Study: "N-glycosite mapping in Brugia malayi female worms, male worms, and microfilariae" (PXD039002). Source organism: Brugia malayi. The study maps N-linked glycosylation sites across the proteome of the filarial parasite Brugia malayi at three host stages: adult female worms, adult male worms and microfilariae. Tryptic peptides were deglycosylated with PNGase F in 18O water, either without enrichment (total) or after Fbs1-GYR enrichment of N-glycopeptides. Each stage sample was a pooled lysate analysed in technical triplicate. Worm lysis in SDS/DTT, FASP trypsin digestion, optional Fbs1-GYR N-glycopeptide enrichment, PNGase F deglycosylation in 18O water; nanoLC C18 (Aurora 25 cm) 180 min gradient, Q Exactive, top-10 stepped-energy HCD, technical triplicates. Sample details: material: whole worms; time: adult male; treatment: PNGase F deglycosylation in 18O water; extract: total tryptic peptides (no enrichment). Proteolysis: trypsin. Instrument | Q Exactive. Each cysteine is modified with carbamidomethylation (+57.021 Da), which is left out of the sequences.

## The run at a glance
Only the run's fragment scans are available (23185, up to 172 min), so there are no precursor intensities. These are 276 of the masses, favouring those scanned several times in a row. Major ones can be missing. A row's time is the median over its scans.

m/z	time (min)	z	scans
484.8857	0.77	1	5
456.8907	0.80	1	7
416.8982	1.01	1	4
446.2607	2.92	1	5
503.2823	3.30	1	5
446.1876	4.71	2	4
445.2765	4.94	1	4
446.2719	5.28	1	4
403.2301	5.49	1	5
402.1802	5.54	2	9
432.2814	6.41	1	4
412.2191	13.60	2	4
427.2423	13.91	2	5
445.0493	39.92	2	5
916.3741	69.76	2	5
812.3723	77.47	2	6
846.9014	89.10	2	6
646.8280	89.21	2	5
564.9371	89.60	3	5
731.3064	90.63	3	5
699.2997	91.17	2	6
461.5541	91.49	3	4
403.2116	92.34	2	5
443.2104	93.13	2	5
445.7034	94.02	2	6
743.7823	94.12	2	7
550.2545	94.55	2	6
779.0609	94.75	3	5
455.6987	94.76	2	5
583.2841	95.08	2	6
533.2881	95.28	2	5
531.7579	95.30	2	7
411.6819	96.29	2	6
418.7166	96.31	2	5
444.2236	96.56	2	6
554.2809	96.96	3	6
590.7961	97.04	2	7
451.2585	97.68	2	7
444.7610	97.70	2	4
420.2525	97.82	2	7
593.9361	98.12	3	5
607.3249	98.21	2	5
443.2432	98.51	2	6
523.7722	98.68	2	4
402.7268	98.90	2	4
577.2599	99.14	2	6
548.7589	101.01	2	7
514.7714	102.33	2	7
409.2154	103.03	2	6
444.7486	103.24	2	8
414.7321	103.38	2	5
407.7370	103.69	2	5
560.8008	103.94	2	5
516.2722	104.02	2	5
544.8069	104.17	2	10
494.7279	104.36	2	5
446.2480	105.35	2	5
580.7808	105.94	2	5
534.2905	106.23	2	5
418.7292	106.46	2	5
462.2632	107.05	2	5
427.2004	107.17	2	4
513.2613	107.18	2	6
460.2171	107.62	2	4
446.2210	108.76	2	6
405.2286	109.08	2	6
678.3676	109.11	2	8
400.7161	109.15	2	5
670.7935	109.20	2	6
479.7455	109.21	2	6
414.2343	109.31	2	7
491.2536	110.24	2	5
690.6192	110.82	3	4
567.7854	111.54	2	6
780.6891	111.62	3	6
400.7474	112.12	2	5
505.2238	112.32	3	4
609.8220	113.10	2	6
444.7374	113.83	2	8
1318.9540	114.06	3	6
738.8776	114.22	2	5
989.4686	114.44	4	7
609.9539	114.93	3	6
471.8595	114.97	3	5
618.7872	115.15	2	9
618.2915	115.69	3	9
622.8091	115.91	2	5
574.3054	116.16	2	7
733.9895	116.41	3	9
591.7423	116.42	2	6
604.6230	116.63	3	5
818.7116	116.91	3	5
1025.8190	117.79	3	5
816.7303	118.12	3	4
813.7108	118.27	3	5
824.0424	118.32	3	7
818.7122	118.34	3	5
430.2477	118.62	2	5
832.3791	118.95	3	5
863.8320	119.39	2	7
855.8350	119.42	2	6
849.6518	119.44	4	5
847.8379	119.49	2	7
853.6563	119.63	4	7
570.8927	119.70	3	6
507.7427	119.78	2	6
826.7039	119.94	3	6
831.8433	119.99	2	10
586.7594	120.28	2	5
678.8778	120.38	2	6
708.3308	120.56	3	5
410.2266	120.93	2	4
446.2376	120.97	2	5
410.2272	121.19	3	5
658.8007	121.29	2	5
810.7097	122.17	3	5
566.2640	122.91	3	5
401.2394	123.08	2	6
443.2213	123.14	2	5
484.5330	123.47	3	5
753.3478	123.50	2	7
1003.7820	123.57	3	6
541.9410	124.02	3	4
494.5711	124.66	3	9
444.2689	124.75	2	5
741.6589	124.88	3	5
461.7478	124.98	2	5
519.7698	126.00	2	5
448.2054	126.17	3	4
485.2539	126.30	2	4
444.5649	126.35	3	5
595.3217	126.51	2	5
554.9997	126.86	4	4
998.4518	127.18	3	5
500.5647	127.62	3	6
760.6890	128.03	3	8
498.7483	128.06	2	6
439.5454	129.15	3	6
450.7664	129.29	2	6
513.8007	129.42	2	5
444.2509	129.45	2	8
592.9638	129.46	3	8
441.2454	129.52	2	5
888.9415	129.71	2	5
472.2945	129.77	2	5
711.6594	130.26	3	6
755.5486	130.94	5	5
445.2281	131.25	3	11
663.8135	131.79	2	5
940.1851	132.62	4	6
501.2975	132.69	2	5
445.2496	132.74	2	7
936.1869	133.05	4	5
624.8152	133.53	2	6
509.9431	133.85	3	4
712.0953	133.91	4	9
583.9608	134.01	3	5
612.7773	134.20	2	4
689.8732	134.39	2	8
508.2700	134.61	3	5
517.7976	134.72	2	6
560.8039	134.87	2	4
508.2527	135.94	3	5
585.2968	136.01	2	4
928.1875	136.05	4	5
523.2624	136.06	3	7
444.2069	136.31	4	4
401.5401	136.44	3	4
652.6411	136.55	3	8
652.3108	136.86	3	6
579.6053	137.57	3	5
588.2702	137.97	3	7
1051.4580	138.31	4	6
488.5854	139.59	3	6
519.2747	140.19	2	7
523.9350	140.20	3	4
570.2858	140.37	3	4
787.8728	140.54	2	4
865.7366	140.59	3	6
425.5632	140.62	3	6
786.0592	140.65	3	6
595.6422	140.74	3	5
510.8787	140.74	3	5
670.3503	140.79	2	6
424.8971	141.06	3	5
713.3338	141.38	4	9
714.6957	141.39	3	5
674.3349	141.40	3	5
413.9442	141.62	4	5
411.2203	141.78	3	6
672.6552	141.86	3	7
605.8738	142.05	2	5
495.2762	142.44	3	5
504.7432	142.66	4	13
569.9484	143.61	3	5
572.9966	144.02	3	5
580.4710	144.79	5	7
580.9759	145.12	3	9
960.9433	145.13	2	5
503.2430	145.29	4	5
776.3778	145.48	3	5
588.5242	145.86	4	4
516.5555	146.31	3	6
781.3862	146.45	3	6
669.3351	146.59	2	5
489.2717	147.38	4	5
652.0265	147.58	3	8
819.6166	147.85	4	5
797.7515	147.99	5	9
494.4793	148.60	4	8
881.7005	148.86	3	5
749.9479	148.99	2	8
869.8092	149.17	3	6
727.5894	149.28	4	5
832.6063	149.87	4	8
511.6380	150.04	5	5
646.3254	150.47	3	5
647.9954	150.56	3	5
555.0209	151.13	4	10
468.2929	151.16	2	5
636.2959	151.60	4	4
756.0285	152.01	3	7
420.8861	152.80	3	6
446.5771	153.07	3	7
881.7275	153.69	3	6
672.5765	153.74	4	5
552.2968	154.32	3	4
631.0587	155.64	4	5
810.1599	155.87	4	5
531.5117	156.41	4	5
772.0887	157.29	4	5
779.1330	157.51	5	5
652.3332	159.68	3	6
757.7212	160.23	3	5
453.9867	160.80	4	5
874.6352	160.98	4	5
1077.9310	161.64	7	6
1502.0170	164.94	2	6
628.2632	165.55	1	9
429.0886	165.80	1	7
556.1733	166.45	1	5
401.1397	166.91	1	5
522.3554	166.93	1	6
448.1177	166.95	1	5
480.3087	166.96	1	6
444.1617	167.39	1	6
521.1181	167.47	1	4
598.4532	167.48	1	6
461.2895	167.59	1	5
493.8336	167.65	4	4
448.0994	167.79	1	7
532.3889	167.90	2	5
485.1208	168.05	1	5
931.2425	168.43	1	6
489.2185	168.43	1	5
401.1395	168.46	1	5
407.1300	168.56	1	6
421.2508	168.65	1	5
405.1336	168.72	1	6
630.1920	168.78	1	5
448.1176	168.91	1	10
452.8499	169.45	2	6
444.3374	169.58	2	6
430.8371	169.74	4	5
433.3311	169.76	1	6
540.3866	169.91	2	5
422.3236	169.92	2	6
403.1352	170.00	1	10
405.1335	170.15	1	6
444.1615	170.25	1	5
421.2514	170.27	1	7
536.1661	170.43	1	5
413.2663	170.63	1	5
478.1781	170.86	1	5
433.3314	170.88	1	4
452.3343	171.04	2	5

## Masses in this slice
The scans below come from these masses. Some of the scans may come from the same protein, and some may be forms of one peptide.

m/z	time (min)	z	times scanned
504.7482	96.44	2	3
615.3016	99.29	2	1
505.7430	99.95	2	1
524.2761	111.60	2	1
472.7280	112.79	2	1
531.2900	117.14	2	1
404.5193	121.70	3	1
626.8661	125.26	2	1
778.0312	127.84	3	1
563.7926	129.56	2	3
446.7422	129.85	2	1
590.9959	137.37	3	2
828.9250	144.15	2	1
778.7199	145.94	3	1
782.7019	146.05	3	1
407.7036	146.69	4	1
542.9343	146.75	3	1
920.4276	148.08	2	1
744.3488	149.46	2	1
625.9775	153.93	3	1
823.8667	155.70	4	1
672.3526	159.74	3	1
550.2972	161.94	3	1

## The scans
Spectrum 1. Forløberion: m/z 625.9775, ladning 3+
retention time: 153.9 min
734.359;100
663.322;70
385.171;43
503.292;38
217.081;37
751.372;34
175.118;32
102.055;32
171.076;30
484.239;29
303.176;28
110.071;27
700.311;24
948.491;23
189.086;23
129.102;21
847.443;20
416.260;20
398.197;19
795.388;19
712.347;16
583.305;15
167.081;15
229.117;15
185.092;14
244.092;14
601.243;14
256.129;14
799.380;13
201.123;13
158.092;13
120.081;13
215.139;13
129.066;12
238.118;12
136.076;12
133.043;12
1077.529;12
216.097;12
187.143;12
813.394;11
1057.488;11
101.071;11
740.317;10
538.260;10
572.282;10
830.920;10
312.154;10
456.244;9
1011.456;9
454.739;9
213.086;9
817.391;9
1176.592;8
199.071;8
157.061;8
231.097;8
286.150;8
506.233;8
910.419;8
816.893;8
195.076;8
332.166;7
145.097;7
Candidate sequences:
1) TDPSAEVVETLACSIGAR	99%
Source protein: Proteasome subunit alpha type (bma-pas-6, A0A0K0J8C5)
Matched peaks: [(734.359, "y7+"), (663.322, "y6+"), (385.171, "internal PSAE"), (503.292, "y5+"), (217.081, "b2+"), (175.118, "y1+"), (102.055, "immonium E"), (484.239, "internal PSAEV"), (303.176, "y3+"), (700.311, "b7+"), (948.491, "y9+"), (189.086, "a2+"), (847.443, "y8+"), (416.260, "y4+"), (583.305, "internal PSAEVV"), (167.081, "internal PS-H2O"), (229.117, "internal EV"), (185.092, "internal PS"), (601.243, "b6+"), (256.129, "internal PSA"), (799.380, "b8+"), (201.123, "internal SI"), (158.092, "y1-NH3+"), (215.139, "internal TL"), (129.066, "internal GA"), (238.118, "internal PSA-H2O"), (133.043, "immonium C(cam)"), (1077.529, "y10+"), (187.143, "internal TL-CO"), (101.071, "internal GA-CO"), (1011.456, "b10-H2O+"), (213.086, "internal DP"), (1176.592, "y11+"), (199.071, "b2-H2O+"), (231.097, "internal ET"), (286.150, "y3-NH3+"), (910.419, "b9-H2O+"), (332.166, "y6++")]

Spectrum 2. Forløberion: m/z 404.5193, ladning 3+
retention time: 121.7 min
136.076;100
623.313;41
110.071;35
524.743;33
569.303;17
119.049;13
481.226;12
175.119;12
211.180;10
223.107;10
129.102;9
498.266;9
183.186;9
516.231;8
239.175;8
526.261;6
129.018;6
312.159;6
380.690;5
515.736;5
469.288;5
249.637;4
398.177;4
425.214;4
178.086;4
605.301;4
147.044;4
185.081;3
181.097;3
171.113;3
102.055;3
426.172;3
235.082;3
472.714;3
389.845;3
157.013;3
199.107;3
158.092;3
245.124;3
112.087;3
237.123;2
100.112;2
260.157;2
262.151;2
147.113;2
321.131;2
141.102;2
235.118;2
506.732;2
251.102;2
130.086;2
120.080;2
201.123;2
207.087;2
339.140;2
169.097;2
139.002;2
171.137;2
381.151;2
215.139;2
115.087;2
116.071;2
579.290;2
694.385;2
Candidate sequences:
1) YSSNHPTYSR	99%
Source protein: Bm2291 (Bm2291, A0A0H5SDM0)
Matched peaks: [(136.076, "immonium Y"), (623.313, "y5+"), (110.071, "immonium H"), (524.743, "y9++"), (481.226, "y8++"), (175.119, "y1+"), (223.107, "a2+"), (516.231, "y9-NH3++"), (526.261, "y4+"), (312.159, "y5++"), (380.690, "y6++"), (515.736, "y9-H2O++"), (425.214, "y3+"), (605.301, "y5-H2O+"), (181.097, "internal PT-H2O"), (171.113, "internal PT-CO"), (426.172, "internal SSNH"), (472.714, "y8-NH3++"), (199.107, "internal PT"), (158.092, "y1-NH3+"), (245.124, "y2-NH3+"), (112.087, "immonium R-NH3"), (262.151, "y2+"), (321.131, "internal SNH-H2O"), (235.118, "internal HP"), (251.102, "b2+"), (339.140, "internal SNH")]

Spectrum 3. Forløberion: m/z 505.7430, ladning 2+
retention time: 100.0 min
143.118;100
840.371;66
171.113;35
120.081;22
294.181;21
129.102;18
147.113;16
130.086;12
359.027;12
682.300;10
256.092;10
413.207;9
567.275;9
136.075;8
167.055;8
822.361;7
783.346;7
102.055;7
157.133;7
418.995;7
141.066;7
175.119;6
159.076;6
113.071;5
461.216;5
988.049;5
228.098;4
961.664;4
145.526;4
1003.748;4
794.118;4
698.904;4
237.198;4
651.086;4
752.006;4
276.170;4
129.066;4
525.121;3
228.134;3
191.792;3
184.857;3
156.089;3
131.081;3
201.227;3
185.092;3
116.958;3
Candidate sequences:
1) AVGTDGTDFK	99%
Source protein: Bm4826 (Bm4826, A0A0K0JGC3)
Matched peaks: [(143.118, "a2+"), (840.371, "y8+"), (171.113, "b2+"), (120.081, "immonium F"), (294.181, "y2+"), (129.102, "y1-H2O+"), (147.113, "y1+"), (130.086, "y1-NH3+"), (682.300, "y6+"), (567.275, "y5+"), (822.361, "y8-H2O+"), (783.346, "y7+"), (141.066, "internal GT-H2O"), (159.076, "internal GT"), (461.216, "y9-H2O++"), (276.170, "y2-H2O+"), (228.134, "b3+"), (131.081, "internal GT-CO")]

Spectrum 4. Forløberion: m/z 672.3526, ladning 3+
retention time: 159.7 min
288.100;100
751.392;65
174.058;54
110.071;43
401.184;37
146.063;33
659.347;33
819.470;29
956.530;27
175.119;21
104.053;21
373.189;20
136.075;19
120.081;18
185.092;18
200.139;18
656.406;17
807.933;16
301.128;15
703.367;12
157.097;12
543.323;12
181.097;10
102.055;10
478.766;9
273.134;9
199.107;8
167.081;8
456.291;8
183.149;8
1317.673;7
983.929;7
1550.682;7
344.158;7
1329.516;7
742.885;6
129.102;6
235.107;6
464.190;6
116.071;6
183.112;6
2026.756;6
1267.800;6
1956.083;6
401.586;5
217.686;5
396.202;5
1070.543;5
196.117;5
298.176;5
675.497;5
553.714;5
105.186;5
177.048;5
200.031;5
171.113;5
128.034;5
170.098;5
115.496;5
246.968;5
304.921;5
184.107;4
Candidate sequences:
1) [Acetyl]-MNLLPSPTYHYISPLAR	99%
Source protein: Bm2291 (Bm2291, A0A0H5SDM0)
Matched peaks: [(288.100, "b2+"), (751.392, "y13++"), (174.058, "b1+"), (110.071, "immonium H"), (401.184, "b3+"), (146.063, "a1+"), (659.347, "y11++"), (819.470, "y7+"), (956.530, "y8+"), (175.119, "y1+"), (104.053, "immonium M"), (373.189, "a3+"), (136.075, "immonium Y"), (185.092, "internal PS"), (656.406, "y6+"), (807.933, "y14++"), (301.128, "internal YH"), (157.097, "internal PS-CO"), (543.323, "y5+"), (181.097, "internal PT-H2O"), (478.766, "y8++"), (273.134, "internal YH-CO"), (199.107, "internal PT"), (167.081, "internal PS-H2O"), (456.291, "y4+"), (464.190, "internal YHY"), (298.176, "internal LPS"), (171.113, "internal PT-CO")]

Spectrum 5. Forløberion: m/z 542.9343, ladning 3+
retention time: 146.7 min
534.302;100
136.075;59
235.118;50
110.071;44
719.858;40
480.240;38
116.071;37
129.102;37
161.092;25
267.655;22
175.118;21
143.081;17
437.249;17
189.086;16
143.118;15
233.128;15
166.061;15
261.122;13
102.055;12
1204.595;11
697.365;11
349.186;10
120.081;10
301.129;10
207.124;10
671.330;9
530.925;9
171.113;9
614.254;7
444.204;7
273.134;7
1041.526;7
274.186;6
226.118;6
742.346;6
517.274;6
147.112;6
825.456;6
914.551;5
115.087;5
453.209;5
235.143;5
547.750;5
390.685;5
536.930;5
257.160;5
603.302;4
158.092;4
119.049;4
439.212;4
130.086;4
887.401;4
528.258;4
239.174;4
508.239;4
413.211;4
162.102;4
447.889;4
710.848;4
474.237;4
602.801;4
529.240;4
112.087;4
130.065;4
Candidate sequences:
1) STPHYTDKYPYVR	99%
Source protein: Bm2291 (Bm2291, A0A0H5SDM0)
Matched peaks: [(534.302, "y4+"), (136.075, "immonium Y"), (235.118, "internal PH"), (110.071, "immonium H"), (719.858, "y11++"), (480.240, "y11+++"), (161.092, "a2+"), (267.655, "y4++"), (175.118, "y1+"), (437.249, "y3+"), (189.086, "b2+"), (233.128, "internal YP-CO"), (261.122, "internal YP"), (1204.595, "y9+"), (697.365, "y5+"), (349.186, "y5++"), (301.129, "internal HY"), (207.124, "internal PH-CO"), (671.330, "y10++"), (614.254, "internal PHYTD"), (273.134, "internal HY-CO"), (1041.526, "y8+"), (274.186, "y2+"), (742.346, "internal PHYTDK"), (517.274, "y4-NH3+"), (825.456, "y6+"), (536.930, "parent-H2O+++"), (257.160, "y2-NH3+"), (603.302, "y9++ 13C"), (158.092, "y1-NH3+"), (508.239, "internal YTDK"), (447.889, "y10+++"), (710.848, "y11-H2O++"), (602.801, "y9++"), (112.087, "immonium R-NH3")]

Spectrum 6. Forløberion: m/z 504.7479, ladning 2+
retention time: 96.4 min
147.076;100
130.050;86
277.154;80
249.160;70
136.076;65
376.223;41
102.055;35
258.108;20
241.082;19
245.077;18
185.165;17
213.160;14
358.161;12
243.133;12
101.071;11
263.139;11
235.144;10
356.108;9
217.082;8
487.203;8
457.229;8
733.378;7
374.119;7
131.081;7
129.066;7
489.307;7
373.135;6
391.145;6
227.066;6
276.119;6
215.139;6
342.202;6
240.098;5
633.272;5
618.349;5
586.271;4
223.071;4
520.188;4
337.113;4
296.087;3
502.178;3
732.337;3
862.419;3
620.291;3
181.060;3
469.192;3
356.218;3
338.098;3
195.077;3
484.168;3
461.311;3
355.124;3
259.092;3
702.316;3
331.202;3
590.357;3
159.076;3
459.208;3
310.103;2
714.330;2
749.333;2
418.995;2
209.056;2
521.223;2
Candidate sequences:
1) IYVLEDEQ	99%
Source protein: Paramyosin (Bma-unc-15, A0A4E9FKB1)
Matched peaks: [(147.076, "y1+"), (130.050, "y1-NH3+"), (277.154, "b2+"), (249.160, "a2+"), (136.076, "immonium Y"), (376.223, "b3+"), (102.055, "immonium E"), (258.108, "y2-H2O+"), (245.077, "internal ED"), (185.165, "internal VL-CO"), (213.160, "internal VL"), (358.161, "internal LED"), (243.133, "internal LE"), (101.071, "immonium Q"), (263.139, "internal YV"), (235.144, "internal YV-CO"), (217.082, "internal ED-CO"), (487.203, "internal LEDE"), (457.229, "internal VLED"), (733.378, "b6+"), (374.119, "y3-NH3+"), (129.066, "y1-H2O+"), (489.307, "b4+"), (373.135, "y3-H2O+"), (391.145, "y3+"), (227.066, "internal ED-H2O"), (276.119, "y2+"), (215.139, "internal LE-CO"), (342.202, "internal VLE"), (633.272, "y5+"), (618.349, "b5+"), (520.188, "y4+"), (502.178, "y4-H2O+"), (732.337, "y6+"), (862.419, "b7+"), (461.311, "a4+"), (259.092, "y2-NH3+"), (590.357, "a5+"), (714.330, "y6-H2O+")]

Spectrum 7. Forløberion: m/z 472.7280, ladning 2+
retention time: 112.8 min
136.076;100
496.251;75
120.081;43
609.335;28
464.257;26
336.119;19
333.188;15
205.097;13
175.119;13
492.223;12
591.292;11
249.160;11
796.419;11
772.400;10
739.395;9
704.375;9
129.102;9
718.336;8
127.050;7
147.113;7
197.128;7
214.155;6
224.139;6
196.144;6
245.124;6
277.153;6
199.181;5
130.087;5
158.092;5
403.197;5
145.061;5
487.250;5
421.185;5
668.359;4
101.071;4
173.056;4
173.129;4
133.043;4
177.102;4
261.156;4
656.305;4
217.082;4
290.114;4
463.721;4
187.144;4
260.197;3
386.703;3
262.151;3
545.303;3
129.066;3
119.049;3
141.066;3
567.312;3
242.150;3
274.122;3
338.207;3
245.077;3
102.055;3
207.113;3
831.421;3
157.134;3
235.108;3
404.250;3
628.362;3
Candidate sequences:
1) GDYLYASR	99%
Source protein: Bm2291 (Bm2291, A0A0H5SDM0)
Matched peaks: [(136.076, "immonium Y"), (496.251, "y4+"), (609.335, "y5+"), (336.119, "b3+"), (333.188, "y3+"), (175.119, "y1+"), (249.160, "internal YL-CO"), (772.400, "y6+"), (245.124, "y2-NH3+"), (277.153, "internal YL"), (158.092, "y1-NH3+"), (145.061, "a2+"), (173.056, "b2+"), (463.721, "parent-H2O++"), (386.703, "y6++"), (262.151, "y2+"), (207.113, "internal YA-CO"), (235.108, "internal YA")]
Probably co-isolated: QLIVACNK, 2+, precursor 473.26. Ions: y1+ 147.113, b2+ 242.150, y2+ 261.156, y3+ 421.185, y4+ 492.223, y5+ 591.292, y6+ 704.375

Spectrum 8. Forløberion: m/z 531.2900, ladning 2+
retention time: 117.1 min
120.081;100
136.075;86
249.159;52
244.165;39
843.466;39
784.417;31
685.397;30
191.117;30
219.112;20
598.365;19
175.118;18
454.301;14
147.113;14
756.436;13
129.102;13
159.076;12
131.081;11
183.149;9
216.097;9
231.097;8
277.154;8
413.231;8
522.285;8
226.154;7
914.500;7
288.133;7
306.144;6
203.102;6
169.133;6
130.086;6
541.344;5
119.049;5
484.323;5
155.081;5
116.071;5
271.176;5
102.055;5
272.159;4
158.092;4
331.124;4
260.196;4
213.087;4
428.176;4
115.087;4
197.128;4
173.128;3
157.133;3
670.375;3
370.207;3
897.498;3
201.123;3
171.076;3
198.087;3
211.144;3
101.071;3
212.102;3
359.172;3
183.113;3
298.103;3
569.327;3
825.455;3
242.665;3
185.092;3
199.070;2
Candidate sequences:
1) FASASGGPVIR	99%
Source protein: Bm6307 (Bm1_14400, A0A0I9N3X1)
Matched peaks: [(120.081, "immonium F"), (843.466, "y9+"), (685.397, "y7+"), (191.117, "a2+"), (219.112, "b2+"), (598.365, "y6+"), (175.118, "y1+"), (756.436, "y8+"), (159.076, "internal AS"), (131.081, "internal AS-CO"), (216.097, "internal ASG"), (413.231, "y9-H2O++"), (522.285, "parent-H2O++"), (914.500, "y10+"), (288.133, "b3-H2O+"), (306.144, "b3+"), (169.133, "internal PV-CO"), (541.344, "y5+"), (484.323, "y4+"), (155.081, "internal GP"), (271.176, "y5++"), (158.092, "y1-NH3+"), (197.128, "internal PV"), (370.207, "y8-NH3++"), (198.087, "internal ASG-H2O"), (212.102, "internal GGP"), (359.172, "b4-H2O+"), (825.455, "y9-H2O+")]

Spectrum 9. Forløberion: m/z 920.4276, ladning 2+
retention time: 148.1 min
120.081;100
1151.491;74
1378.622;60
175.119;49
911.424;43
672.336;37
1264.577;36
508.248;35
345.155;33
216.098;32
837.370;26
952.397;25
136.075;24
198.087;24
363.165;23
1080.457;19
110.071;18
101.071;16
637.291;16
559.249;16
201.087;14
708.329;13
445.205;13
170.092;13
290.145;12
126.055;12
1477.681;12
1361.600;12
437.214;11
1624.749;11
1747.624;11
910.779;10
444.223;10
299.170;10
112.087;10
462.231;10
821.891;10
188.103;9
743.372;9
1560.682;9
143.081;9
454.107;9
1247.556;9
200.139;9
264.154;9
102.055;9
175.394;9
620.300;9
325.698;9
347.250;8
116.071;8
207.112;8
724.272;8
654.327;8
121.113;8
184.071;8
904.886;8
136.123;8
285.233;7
Candidate sequences:
1) QSFVNLAQDEAEAFDR	99%
Source protein: Bm6307 (Bm1_14400, A0A0I9N3X1)
Matched peaks: [(120.081, "immonium F"), (1151.491, "y10+"), (1378.622, "y12+"), (175.119, "y1+"), (911.424, "parent-H2O++"), (672.336, "b6-NH3+"), (1264.577, "y11+"), (508.248, "y4+"), (345.155, "b3-H2O+"), (216.098, "b2+"), (837.370, "y7+"), (952.397, "y8+"), (198.087, "b2-H2O+"), (363.165, "b3+"), (1080.457, "y9+"), (101.071, "a1+"), (637.291, "y5+"), (559.249, "b5-NH3+"), (201.087, "internal EA"), (708.329, "y6+"), (445.205, "b4-NH3+"), (290.145, "y2+"), (1477.681, "y13+"), (1361.600, "y12-NH3+"), (437.214, "y3+"), (1624.749, "y14+"), (444.223, "b4-H2O+"), (299.170, "internal NLA"), (112.087, "immonium R-NH3"), (462.231, "b4+"), (188.103, "a2+"), (743.372, "b7-NH3+"), (1247.556, "y11-NH3+"), (102.055, "immonium E")]

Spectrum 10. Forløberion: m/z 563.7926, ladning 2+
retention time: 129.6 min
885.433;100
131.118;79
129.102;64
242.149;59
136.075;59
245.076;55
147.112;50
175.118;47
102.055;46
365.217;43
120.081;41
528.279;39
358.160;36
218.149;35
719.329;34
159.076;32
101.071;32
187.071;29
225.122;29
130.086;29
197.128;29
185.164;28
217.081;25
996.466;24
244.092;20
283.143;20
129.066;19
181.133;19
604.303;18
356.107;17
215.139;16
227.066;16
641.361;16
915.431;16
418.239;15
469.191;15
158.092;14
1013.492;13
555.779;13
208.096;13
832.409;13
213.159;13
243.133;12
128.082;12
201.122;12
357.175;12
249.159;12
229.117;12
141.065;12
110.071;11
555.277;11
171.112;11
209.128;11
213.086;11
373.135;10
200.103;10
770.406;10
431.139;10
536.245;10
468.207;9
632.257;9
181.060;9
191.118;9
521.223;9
Candidate sequences:
1) LQDELYFAK	99%
Source protein: Bm2904 (Bma-ril-1, A0A1P6BWS2)
Matched peaks: [(885.433, "y7+"), (129.102, "y1-H2O+"), (242.149, "b2+"), (136.075, "immonium Y"), (147.112, "y1+"), (102.055, "immonium E"), (365.217, "y3+"), (120.081, "immonium F"), (528.279, "y4+"), (358.160, "internal DEL"), (218.149, "y2+"), (101.071, "immonium Q"), (225.122, "b2-NH3+"), (130.086, "y1-NH3+"), (996.466, "y8-NH3+"), (641.361, "y5+"), (469.191, "b4-NH3+"), (1013.492, "y8+"), (555.779, "parent-NH3++ 13C"), (201.122, "y2-NH3+"), (357.175, "b3+"), (555.277, "parent-NH3++"), (373.135, "internal QDE"), (770.406, "y6+"), (468.207, "b4-H2O+"), (521.223, "internal DELY")]

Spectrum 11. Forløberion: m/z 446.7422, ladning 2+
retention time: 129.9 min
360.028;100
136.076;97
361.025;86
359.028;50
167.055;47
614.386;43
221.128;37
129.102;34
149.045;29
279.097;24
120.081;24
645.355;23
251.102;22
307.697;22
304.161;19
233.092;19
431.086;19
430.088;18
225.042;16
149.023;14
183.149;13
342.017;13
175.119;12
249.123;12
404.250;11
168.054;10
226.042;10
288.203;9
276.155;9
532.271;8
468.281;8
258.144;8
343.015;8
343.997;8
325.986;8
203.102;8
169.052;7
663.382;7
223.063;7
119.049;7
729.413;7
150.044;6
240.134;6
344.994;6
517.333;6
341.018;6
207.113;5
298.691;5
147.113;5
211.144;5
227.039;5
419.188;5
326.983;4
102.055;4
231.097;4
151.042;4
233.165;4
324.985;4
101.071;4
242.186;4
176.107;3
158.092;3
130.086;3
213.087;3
Candidate sequences:
1) YDPLKEK	99%
Source protein: Bm2904 (Bma-ril-1, A0A1P6BWS2)
Matched peaks: [(136.076, "immonium Y"), (614.386, "y5+"), (129.102, "y1-H2O+"), (279.097, "b2+"), (251.102, "a2+"), (307.697, "y5++"), (404.250, "y3+"), (276.155, "y2+"), (468.281, "internal PLKE"), (258.144, "y2-H2O+"), (729.413, "y6+"), (517.333, "y4+"), (298.691, "y5-H2O++"), (147.113, "y1+"), (102.055, "immonium E"), (130.086, "y1-NH3+")]

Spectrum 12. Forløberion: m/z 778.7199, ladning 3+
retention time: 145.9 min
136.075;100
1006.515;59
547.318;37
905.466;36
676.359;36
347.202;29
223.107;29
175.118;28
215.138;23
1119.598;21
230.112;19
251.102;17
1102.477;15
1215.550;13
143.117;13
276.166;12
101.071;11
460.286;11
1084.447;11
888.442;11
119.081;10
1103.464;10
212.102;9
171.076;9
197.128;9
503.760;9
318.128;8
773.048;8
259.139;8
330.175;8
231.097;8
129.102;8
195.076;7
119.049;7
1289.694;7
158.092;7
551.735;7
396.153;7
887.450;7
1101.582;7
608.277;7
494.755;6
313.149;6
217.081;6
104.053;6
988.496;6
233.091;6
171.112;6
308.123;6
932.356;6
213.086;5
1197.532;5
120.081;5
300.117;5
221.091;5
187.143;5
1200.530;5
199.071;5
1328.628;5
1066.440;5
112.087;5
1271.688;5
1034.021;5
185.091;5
Candidate sequences:
1) YSYGSTDTGLGILTQTESIATR	99%
Source protein: Bm2291 (Bm2291, A0A0H5SDM0)
Matched peaks: [(136.075, "immonium Y"), (1006.515, "y9+"), (547.318, "y5+"), (905.466, "y8+"), (676.359, "y6+"), (347.202, "y3+"), (223.107, "a2+"), (175.118, "y1+"), (215.138, "internal LT"), (1119.598, "y10+"), (230.112, "internal TQ"), (251.102, "b2+"), (1215.550, "b12+"), (143.117, "internal GL-CO"), (276.166, "y2+"), (101.071, "immonium Q"), (460.286, "y4+"), (1084.447, "b11-H2O+"), (888.442, "y8-NH3+"), (212.102, "internal TQ-H2O"), (197.128, "internal LT-H2O"), (503.760, "y9++"), (318.128, "internal TDT"), (773.048, "parent-NH3+++"), (259.139, "y2-NH3+"), (330.175, "y3-NH3+"), (231.097, "internal TE"), (1289.694, "y12+"), (158.092, "y1-NH3+"), (396.153, "b3-H2O+"), (887.450, "y8-H2O+"), (1101.582, "y10-H2O+"), (494.755, "y9-H2O++"), (217.081, "internal TD"), (988.496, "y9-H2O+"), (233.091, "b2-H2O+"), (171.112, "internal GL"), (308.123, "internal SYG"), (932.356, "b9+"), (213.086, "internal TE-H2O"), (1197.532, "b12-H2O+"), (300.117, "internal TDT-H2O"), (221.091, "internal YG"), (187.143, "internal LT-CO"), (199.071, "internal TD-H2O"), (1328.628, "b13+"), (112.087, "immonium R-NH3"), (1271.688, "y12-H2O+"), (1034.021, "y20-NH3++")]

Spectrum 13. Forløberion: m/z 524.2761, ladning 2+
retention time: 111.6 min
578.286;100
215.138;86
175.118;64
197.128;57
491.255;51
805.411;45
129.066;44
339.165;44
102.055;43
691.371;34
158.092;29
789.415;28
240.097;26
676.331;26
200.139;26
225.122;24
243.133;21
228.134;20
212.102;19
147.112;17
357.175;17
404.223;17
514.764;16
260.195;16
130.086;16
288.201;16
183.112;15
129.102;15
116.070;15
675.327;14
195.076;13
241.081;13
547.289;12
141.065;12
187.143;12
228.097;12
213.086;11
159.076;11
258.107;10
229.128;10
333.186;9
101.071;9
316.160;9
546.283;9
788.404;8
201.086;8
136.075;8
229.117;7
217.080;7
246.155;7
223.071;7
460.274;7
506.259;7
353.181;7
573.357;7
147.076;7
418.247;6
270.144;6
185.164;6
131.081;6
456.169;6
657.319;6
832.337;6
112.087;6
Candidate sequences:
1) ELNLSSASAR	99%
Source protein: Bm2291 (Bm2291, A0A0H5SDM0)
Matched peaks: [(578.286, "y6+"), (215.138, "a2+"), (175.118, "y1+"), (491.255, "y5+"), (805.411, "y8+"), (339.165, "b3-H2O+"), (102.055, "a1+"), (691.371, "y7+"), (158.092, "y1-NH3+"), (200.139, "internal LN-CO"), (225.122, "b2-H2O+"), (243.133, "b2+"), (228.134, "internal LN"), (357.175, "b3+"), (404.223, "y4+"), (141.065, "internal SA-H2O"), (159.076, "internal SA"), (229.128, "y2-NH3+"), (333.186, "y3+"), (316.160, "y3-NH3+"), (246.155, "y2+"), (131.081, "internal SA-CO"), (112.087, "immonium R-NH3")]

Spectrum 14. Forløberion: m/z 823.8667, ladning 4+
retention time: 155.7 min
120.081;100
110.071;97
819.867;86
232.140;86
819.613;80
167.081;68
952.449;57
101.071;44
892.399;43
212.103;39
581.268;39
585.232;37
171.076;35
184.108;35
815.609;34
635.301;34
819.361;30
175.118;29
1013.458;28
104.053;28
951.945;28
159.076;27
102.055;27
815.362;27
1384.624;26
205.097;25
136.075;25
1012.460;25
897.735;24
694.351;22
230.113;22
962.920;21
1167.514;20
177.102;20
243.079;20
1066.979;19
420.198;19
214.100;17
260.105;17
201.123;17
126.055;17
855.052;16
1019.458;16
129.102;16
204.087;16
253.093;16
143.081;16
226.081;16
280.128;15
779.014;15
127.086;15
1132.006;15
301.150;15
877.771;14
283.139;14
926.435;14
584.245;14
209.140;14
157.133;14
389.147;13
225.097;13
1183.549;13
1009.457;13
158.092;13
Candidate sequences:
1) QMENVQTQAMNDPNAHVFSHSTMISFDGR	99%
Source protein: Bm6307 (Bm1_14400, A0A0I9N3X1)
Matched peaks: [(120.081, "immonium F"), (110.071, "immonium H"), (819.867, "parent-NH3++++ 13C"), (232.140, "y2+"), (819.613, "parent-NH3++++"), (952.449, "y17++ 13C"), (101.071, "a1+"), (212.103, "internal PN"), (581.268, "y5+"), (585.232, "b5-NH3+"), (184.108, "internal PN-CO"), (819.361, "parent-H2O++++"), (175.118, "y1+"), (1013.458, "y9+"), (104.053, "immonium M"), (951.945, "y17++"), (102.055, "immonium E"), (1384.624, "y12+"), (897.735, "y24+++"), (694.351, "y6+"), (230.113, "internal QT"), (1167.514, "y21++"), (243.079, "b2-NH3+"), (420.198, "internal PNAH"), (260.105, "b2+"), (201.123, "internal IS"), (855.052, "y23+++"), (1132.006, "y20++"), (301.150, "internal TQA"), (283.139, "internal PNA"), (926.435, "y8+"), (584.245, "b5-H2O+"), (389.147, "b3+"), (225.097, "internal SH"), (1009.457, "y18++"), (158.092, "y1-NH3+")]

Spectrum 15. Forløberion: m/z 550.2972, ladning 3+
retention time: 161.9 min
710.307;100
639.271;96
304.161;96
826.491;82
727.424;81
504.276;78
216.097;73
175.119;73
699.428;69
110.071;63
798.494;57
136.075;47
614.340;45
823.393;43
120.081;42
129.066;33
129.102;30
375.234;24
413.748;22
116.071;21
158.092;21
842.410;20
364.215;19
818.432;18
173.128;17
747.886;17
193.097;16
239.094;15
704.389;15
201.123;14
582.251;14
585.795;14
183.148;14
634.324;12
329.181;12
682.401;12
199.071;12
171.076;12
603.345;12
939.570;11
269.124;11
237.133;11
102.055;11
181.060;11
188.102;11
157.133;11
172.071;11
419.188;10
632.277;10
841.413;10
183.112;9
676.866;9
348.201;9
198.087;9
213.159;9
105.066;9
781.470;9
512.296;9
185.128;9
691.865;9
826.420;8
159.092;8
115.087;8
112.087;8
Candidate sequences:
1) RPFGVGLVIAGYDER	99%
Source protein: Proteasome subunit alpha type (bma-pas-6, A0A0K0J8C5)
Matched peaks: [(710.307, "y6+"), (639.271, "y5+"), (304.161, "y2+"), (826.491, "b8+"), (727.424, "b7+"), (175.119, "y1+"), (699.428, "a7+"), (798.494, "a8+"), (136.075, "immonium Y"), (614.340, "b6+"), (823.393, "y7+"), (120.081, "immonium F"), (129.066, "internal AG"), (413.748, "b8++"), (158.092, "y1-NH3+"), (364.215, "b7++"), (582.251, "y4+"), (939.570, "b9+"), (237.133, "b2-NH3+"), (102.055, "immonium E"), (157.133, "internal IA-CO"), (419.188, "y3+"), (213.159, "internal LV"), (185.128, "internal IA"), (112.087, "immonium R-NH3")]

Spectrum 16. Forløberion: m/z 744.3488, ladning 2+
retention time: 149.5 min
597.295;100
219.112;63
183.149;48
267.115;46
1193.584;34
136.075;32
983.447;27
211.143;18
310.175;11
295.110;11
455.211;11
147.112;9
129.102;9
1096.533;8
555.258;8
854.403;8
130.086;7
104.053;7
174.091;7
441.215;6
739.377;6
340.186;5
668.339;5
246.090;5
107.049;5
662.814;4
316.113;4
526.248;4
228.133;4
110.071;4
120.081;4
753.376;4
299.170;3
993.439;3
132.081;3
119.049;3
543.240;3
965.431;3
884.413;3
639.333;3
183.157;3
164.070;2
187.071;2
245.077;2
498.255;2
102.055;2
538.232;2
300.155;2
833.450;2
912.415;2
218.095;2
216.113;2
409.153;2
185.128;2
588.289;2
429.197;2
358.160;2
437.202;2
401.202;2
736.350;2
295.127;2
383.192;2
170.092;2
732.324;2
Candidate sequences:
1) YMPIEDALNMYK	99%
Source protein: Bm2291 (Bm2291, A0A0H5SDM0)
Matched peaks: [(597.295, "y10++"), (183.149, "internal PI-CO"), (267.115, "a2+"), (1193.584, "y10+"), (136.075, "immonium Y"), (983.447, "y8+"), (211.143, "internal PI"), (310.175, "y2+"), (295.110, "b2+"), (455.211, "internal PIED"), (147.112, "y1+"), (129.102, "y1-H2O+"), (1096.533, "y9+"), (555.258, "y4+"), (854.403, "y7+"), (130.086, "y1-NH3+"), (104.053, "immonium M"), (441.215, "y3+"), (739.377, "y6+"), (340.186, "internal PIE"), (668.339, "y5+"), (246.090, "internal NM"), (662.814, "y11++"), (316.113, "internal EDA"), (526.248, "internal PIEDA"), (228.133, "internal LN"), (299.170, "internal ALN"), (965.431, "y8-H2O+"), (639.333, "internal PIEDAL"), (187.071, "internal DA"), (245.077, "internal ED"), (102.055, "immonium E"), (538.232, "y4-NH3+"), (300.155, "internal DAL"), (218.095, "internal NM-CO"), (409.153, "internal NMY"), (185.128, "internal AL"), (588.289, "y10-H2O++"), (429.197, "internal IEDA"), (358.160, "internal IED")]

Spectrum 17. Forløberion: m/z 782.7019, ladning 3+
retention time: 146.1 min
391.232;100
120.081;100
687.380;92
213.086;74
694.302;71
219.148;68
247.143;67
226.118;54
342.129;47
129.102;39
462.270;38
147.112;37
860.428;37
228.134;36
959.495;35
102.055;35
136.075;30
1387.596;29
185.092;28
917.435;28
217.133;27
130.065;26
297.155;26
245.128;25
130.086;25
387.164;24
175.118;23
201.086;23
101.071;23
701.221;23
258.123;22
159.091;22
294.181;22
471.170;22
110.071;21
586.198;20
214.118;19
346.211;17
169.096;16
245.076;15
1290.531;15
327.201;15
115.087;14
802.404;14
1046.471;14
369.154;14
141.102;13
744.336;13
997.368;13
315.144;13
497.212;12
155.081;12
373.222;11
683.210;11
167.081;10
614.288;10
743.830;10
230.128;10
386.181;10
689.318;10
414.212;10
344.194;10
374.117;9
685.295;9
Candidate sequences:
1) FVVQWAEVPDEEDDPQAPFK	99%
Source protein: Bm5773 (Bm5773, A0A0J9Y206)
Matched peaks: [(391.232, "y3+"), (120.081, "immonium F"), (687.380, "y6+"), (213.086, "internal PD"), (694.302, "y12++"), (219.148, "a2+"), (247.143, "b2+"), (226.118, "internal PQ"), (342.129, "internal PDE"), (129.102, "y1-H2O+"), (462.270, "y4+"), (147.112, "y1+"), (860.428, "b7+"), (228.134, "internal VQ"), (959.495, "b8+"), (102.055, "immonium E"), (1387.596, "y12+"), (185.092, "internal PD-CO"), (917.435, "y8+"), (217.133, "internal PF-CO"), (297.155, "internal PQA"), (245.128, "internal PF"), (130.086, "y1-NH3+"), (387.164, "internal WAE"), (201.086, "internal AE"), (101.071, "immonium Q"), (701.221, "internal PDEEDD"), (258.123, "internal WA"), (159.091, "immonium W"), (294.181, "y2+"), (471.170, "internal PDEE"), (586.198, "internal PDEED"), (346.211, "b3+"), (169.096, "internal AP"), (245.076, "internal DE"), (327.201, "internal VVQ"), (802.404, "y7+"), (1046.471, "y9+"), (369.154, "internal WAE-H2O"), (141.102, "internal AP-CO"), (744.336, "y13++ 13C"), (315.144, "internal QW"), (373.222, "y3-H2O+"), (743.830, "y13++"), (230.128, "internal WA-CO"), (386.181, "internal QWA"), (414.212, "internal VQW"), (344.194, "y6++"), (374.117, "internal DEE"), (685.295, "y12-H2O++")]

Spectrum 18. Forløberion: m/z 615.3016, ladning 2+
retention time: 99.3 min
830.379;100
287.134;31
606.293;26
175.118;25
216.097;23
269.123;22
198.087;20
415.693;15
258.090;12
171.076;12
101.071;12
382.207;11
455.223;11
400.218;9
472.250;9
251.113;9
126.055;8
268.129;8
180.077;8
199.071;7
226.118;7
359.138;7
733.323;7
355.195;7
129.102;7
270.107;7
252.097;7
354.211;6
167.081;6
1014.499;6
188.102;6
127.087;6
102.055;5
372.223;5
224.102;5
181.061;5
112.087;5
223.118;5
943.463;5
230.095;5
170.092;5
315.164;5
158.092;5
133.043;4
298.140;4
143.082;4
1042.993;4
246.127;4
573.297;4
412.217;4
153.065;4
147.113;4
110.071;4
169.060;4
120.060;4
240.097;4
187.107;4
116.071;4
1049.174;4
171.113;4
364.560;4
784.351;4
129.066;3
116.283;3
Candidate sequences:
1) QSAIPCTPAER	99%
Source protein: Bm2904 (Bma-ril-1, A0A1P6BWS2)
Matched peaks: [(830.379, "y7+"), (287.134, "b3+"), (606.293, "parent-H2O++"), (175.118, "y1+"), (216.097, "b2+"), (269.123, "b3-H2O+"), (198.087, "b2-H2O+"), (415.693, "y7++"), (258.090, "internal PC"), (101.071, "a1+"), (382.207, "b4-H2O+"), (455.223, "y4-NH3+"), (400.218, "b4+"), (472.250, "y4+"), (199.071, "b2-NH3+"), (359.138, "internal PCT"), (733.323, "y6+"), (270.107, "b3-NH3+"), (1014.499, "y9+"), (188.102, "a2+"), (102.055, "immonium E"), (372.223, "a4+"), (112.087, "immonium R-NH3"), (943.463, "y8+"), (230.095, "internal PC-CO"), (158.092, "y1-NH3+"), (133.043, "immonium C(cam)"), (298.140, "internal PAE"), (573.297, "y5+")]

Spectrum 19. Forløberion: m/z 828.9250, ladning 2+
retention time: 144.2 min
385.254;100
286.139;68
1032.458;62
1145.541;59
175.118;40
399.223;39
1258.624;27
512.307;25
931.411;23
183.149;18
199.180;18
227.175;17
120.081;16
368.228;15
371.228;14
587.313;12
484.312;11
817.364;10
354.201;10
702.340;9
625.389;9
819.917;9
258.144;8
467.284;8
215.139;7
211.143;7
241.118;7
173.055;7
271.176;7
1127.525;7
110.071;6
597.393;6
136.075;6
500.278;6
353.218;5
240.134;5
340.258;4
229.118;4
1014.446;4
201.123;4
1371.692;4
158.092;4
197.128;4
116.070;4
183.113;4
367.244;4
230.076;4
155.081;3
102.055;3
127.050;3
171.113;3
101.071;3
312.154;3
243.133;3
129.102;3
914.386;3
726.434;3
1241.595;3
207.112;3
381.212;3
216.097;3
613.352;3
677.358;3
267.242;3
Candidate sequences:
1) GDLLLLTNDDSDPIR	99%
Source protein: Signal peptidase complex catalytic subunit SEC11 (bma-sec-11, A0A0J9Y5K5)
Matched peaks: [(385.254, "y3+"), (286.139, "b3+"), (1032.458, "y9+"), (1145.541, "y10+"), (175.118, "y1+"), (399.223, "b4+"), (1258.624, "y11+"), (512.307, "b5+"), (931.411, "y8+"), (183.149, "internal PI-CO"), (199.180, "internal LL-CO"), (227.175, "internal LL"), (368.228, "y3-NH3+"), (371.228, "a4+"), (587.313, "y5+"), (484.312, "a5+"), (817.364, "y7+"), (702.340, "y6+"), (625.389, "b6+"), (819.917, "parent-H2O++"), (258.144, "a3+"), (215.139, "internal LT"), (211.143, "internal PI"), (173.055, "b2+"), (271.176, "y2-NH3+"), (1127.525, "y10-H2O+"), (597.393, "a6+"), (500.278, "y4+"), (340.258, "internal LLL"), (229.118, "internal DL"), (1014.446, "y9-H2O+"), (201.123, "internal DL-CO"), (158.092, "y1-NH3+"), (197.128, "internal LT-H2O"), (367.244, "y3-H2O+"), (230.076, "internal ND"), (914.386, "y8-NH3+"), (726.434, "b7+"), (1241.595, "y11-NH3+"), (381.212, "b4-H2O+"), (216.097, "internal TN"), (677.358, "y12-H2O++")]

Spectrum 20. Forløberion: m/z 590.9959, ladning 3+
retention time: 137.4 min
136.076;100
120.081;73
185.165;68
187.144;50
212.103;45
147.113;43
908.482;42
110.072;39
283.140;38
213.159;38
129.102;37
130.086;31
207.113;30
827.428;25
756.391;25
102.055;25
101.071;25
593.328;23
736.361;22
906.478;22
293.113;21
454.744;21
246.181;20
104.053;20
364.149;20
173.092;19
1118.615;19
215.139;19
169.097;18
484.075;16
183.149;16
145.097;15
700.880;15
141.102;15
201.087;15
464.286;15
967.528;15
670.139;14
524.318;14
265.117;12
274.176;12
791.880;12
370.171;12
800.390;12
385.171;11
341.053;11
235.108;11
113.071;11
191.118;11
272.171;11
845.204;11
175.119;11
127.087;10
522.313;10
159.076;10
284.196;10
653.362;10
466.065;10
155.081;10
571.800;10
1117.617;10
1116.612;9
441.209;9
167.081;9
Candidate sequences:
1) VIASPNAPIPATDIHPR isolated at M+2	75%
Source protein: Bm2904 (Bma-ril-1, A0A1P6BWS2), if the peptide is right
Matched peaks: [(185.165, "a2+"), (110.072, "immonium H"), (213.159, "b2+"), (906.478, "y8+"), (1118.615, "y10+ 13C2"), (272.171, "y2+"), (175.119, "y1+"), (522.313, "y4+"), (284.196, "b3+"), (653.362, "b7+"), (1117.617, "y10+ 13C"), (1116.612, "y10+")]

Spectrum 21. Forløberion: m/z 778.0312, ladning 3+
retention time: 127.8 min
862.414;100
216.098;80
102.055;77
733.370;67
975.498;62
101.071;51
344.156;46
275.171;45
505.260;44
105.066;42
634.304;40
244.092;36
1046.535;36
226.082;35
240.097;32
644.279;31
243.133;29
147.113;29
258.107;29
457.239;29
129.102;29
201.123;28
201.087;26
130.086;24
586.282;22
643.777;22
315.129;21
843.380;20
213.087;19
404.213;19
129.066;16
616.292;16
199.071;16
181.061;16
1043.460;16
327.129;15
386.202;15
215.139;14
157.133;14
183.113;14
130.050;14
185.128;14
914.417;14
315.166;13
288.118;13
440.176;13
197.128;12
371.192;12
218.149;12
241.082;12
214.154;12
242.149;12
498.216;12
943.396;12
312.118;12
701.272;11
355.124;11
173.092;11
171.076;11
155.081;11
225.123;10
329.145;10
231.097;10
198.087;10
Candidate sequences:
1) SQQLEQEAENEAIEVETEGAK	99%
Source protein: BMA-PAT-6 (bma-pat-6, A0A1U7F474)
Matched peaks: [(862.414, "y8+"), (216.098, "b2+"), (102.055, "immonium E"), (733.370, "y7+"), (975.498, "y9+"), (101.071, "immonium Q"), (344.156, "b3+"), (275.171, "y3+"), (505.260, "y5+"), (634.304, "y6+"), (244.092, "internal EN"), (1046.535, "y10+"), (226.082, "internal EN-H2O"), (240.097, "internal EQ-H2O"), (243.133, "internal LE"), (147.113, "y1+"), (258.107, "internal EQ"), (457.239, "b4+"), (129.102, "y1-H2O+"), (201.123, "y2-NH3+"), (201.087, "internal EA"), (130.086, "y1-NH3+"), (586.282, "b5+"), (315.129, "internal AEN"), (843.380, "b7+"), (213.087, "internal ET-H2O"), (404.213, "y4+"), (129.066, "internal GA"), (616.292, "y6-H2O+"), (199.071, "b2-NH3+"), (1043.460, "b9+"), (327.129, "b3-NH3+"), (386.202, "y4-H2O+"), (215.139, "internal LE-CO"), (157.133, "internal AI-CO"), (185.128, "internal AI"), (914.417, "b8+"), (288.118, "internal TEG"), (371.192, "internal QLE"), (218.149, "y2+"), (214.154, "internal QL-CO"), (242.149, "internal QL"), (173.092, "internal EA-CO"), (225.123, "internal LE-H2O"), (329.145, "internal QEA"), (231.097, "internal ET"), (198.087, "b2-H2O+")]

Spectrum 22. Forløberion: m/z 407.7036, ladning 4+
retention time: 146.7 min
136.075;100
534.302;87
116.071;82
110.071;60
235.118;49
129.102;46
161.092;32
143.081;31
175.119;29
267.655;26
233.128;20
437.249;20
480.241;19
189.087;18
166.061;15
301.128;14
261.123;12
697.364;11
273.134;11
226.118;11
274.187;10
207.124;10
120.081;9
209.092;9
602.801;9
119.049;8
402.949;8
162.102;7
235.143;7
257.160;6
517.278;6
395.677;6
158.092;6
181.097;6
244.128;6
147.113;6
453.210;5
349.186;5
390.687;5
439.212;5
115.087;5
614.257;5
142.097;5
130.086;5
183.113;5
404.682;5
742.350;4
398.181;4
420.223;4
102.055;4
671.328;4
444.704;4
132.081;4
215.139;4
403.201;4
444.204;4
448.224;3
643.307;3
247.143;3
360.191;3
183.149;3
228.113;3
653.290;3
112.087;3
Candidate sequences:
1) STPHYTDKYPYVR isolated at M+1	99%
Source protein: Bm2291 (Bm2291, A0A0H5SDM0)
Matched peaks: [(136.075, "immonium Y"), (534.302, "y4+"), (110.071, "immonium H"), (235.118, "internal PH"), (161.092, "a2+"), (175.119, "y1+"), (267.655, "y4++"), (233.128, "internal YP-CO"), (437.249, "y3+"), (480.241, "y11+++"), (189.087, "b2+"), (301.128, "internal HY"), (261.123, "internal YP"), (697.364, "y5+"), (273.134, "internal HY-CO"), (274.187, "y2+"), (207.124, "internal PH-CO"), (602.801, "y9++"), (402.949, "parent-H2O++++"), (257.160, "y2-NH3+"), (517.278, "y4-NH3+"), (158.092, "y1-NH3+"), (244.128, "internal DK"), (349.186, "y5++"), (614.257, "internal PHYTD"), (742.350, "internal PHYTDK"), (398.181, "internal PHY"), (420.223, "y3-NH3+"), (671.328, "y10++"), (403.201, "parent-H2O++++ 13C"), (360.191, "internal PYV"), (112.087, "immonium R-NH3")]

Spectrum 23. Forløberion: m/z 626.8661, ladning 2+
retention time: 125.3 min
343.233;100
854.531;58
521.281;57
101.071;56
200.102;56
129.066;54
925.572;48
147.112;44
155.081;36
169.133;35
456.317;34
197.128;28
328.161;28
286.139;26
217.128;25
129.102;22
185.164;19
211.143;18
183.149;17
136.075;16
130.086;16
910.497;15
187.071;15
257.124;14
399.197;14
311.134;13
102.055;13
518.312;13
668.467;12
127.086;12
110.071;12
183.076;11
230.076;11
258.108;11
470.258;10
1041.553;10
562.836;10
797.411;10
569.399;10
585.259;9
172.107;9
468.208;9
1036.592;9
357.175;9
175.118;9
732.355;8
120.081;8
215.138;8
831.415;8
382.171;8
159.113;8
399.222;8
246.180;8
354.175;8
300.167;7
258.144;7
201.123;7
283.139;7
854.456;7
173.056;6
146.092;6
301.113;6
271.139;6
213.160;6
Candidate sequences:
1) AGAQAGEVILPVK	99%
Source protein: Bm5773 (Bm5773, A0A0J9Y206)
Matched peaks: [(343.233, "y3+"), (854.531, "y8+"), (101.071, "a2+"), (200.102, "b3+"), (129.066, "b2+"), (925.572, "y9+"), (147.112, "y1+"), (169.133, "internal PV-CO"), (456.317, "y4+"), (197.128, "internal PV"), (328.161, "b4+"), (286.139, "internal GEV"), (129.102, "y1-H2O+"), (185.164, "internal VI-CO"), (211.143, "internal LP"), (183.149, "internal LP-CO"), (130.086, "y1-NH3+"), (910.497, "b10+"), (187.071, "internal GE"), (257.124, "internal GAQ"), (399.197, "b5+"), (311.134, "b4-NH3+"), (102.055, "immonium E"), (518.312, "y10-H2O++"), (668.467, "y6+"), (258.108, "internal AGE"), (562.836, "y11++"), (797.411, "b9+"), (569.399, "y5+"), (585.259, "b7+"), (172.107, "a3+"), (1036.592, "y10-NH3+"), (357.175, "internal AGEV"), (382.171, "b5-NH3+"), (399.222, "internal GEVI"), (246.180, "y2+"), (300.167, "a4+"), (271.139, "internal AQA"), (213.160, "internal VI")]

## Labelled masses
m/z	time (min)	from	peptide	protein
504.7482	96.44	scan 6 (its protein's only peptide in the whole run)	IYVLEDEQ	Bma-unc-15 (rests on one peptide)
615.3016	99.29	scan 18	QSAIPCTPAER	Bma-ril-1
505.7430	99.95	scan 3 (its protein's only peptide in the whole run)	AVGTDGTDFK	Bm4826 (A0A0K0JGC3) (rests on one peptide)
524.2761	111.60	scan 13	ELNLSSASAR	Bm2291 (A0A0H5SDM0)
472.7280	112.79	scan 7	GDYLYASR	Bm2291 (A0A0H5SDM0)
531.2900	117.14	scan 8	FASASGGPVIR	Bm6307 (A0A0I9N3X1)
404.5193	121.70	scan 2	YSSNHPTYSR	Bm2291 (A0A0H5SDM0)
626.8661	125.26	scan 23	AGAQAGEVILPVK	Bm5773 (A0A0J9Y206)
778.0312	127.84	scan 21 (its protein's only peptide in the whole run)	SQQLEQEAENEAIEVETEGAK	bma-pat-6 (rests on one peptide)
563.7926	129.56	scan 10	LQDELYFAK	Bma-ril-1
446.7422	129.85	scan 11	YDPLKEK	Bma-ril-1
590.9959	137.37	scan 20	VIASPNAPIPATDIHPR isolated at M+2 (uncertain)	Bma-ril-1, if the peptide is right
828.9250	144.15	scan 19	GDLLLLTNDDSDPIR	bma-sec-11
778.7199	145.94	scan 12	YSYGSTDTGLGILTQTESIATR	Bm2291 (A0A0H5SDM0)
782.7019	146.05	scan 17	FVVQWAEVPDEEDDPQAPFK	Bm5773 (A0A0J9Y206)
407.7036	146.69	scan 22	STPHYTDKYPYVR isolated at M+1	Bm2291 (A0A0H5SDM0)
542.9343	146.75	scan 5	STPHYTDKYPYVR	Bm2291 (A0A0H5SDM0)
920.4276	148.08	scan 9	QSFVNLAQDEAEAFDR	Bm6307 (A0A0I9N3X1)
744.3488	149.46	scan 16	YMPIEDALNMYK	Bm2291 (A0A0H5SDM0)
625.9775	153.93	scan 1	TDPSAEVVETLACSIGAR	bma-pas-6
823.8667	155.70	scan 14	QMENVQTQAMNDPNAHVFSHSTMISFDGR	Bm6307 (A0A0I9N3X1)
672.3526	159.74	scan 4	[Acetyl]-MNLLPSPTYHYISPLAR	Bm2291 (A0A0H5SDM0)
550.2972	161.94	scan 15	RPFGVGLVIAGYDER	bma-pas-6

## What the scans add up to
- Scans 1 and 15: 2 peptides of Proteasome subunit alpha type (bma-pas-6, A0A0K0J8C5). These scans cover residues 126-140 and 147-164 of its 259 residues.
- Scans 2, 4, 5, 7, 12, 13, 16 and 22: 7 peptides of Bm2291 (Bm2291, A0A0H5SDM0). These scans cover residues 1-17, 95-129, 176-187 and 212-239 of its 248 residues.
- Scans 8, 9 and 14: 3 peptides of Bm6307 (Bm1_14400, A0A0I9N3X1). These scans cover residues 84-112, 175-190 and 269-279 of its 308 residues.
- Scans 10, 11 and 18: 3 peptides of Bm2904 (Bma-ril-1, A0A1P6BWS2). These scans cover residues 39-49 and 112-127 of its 134 residues. Scan 20 may belong here too.
- Scans 17 and 23: 2 peptides of Bm5773 (Bm5773, A0A0J9Y206). These scans cover residues 74-106 of its 108 residues.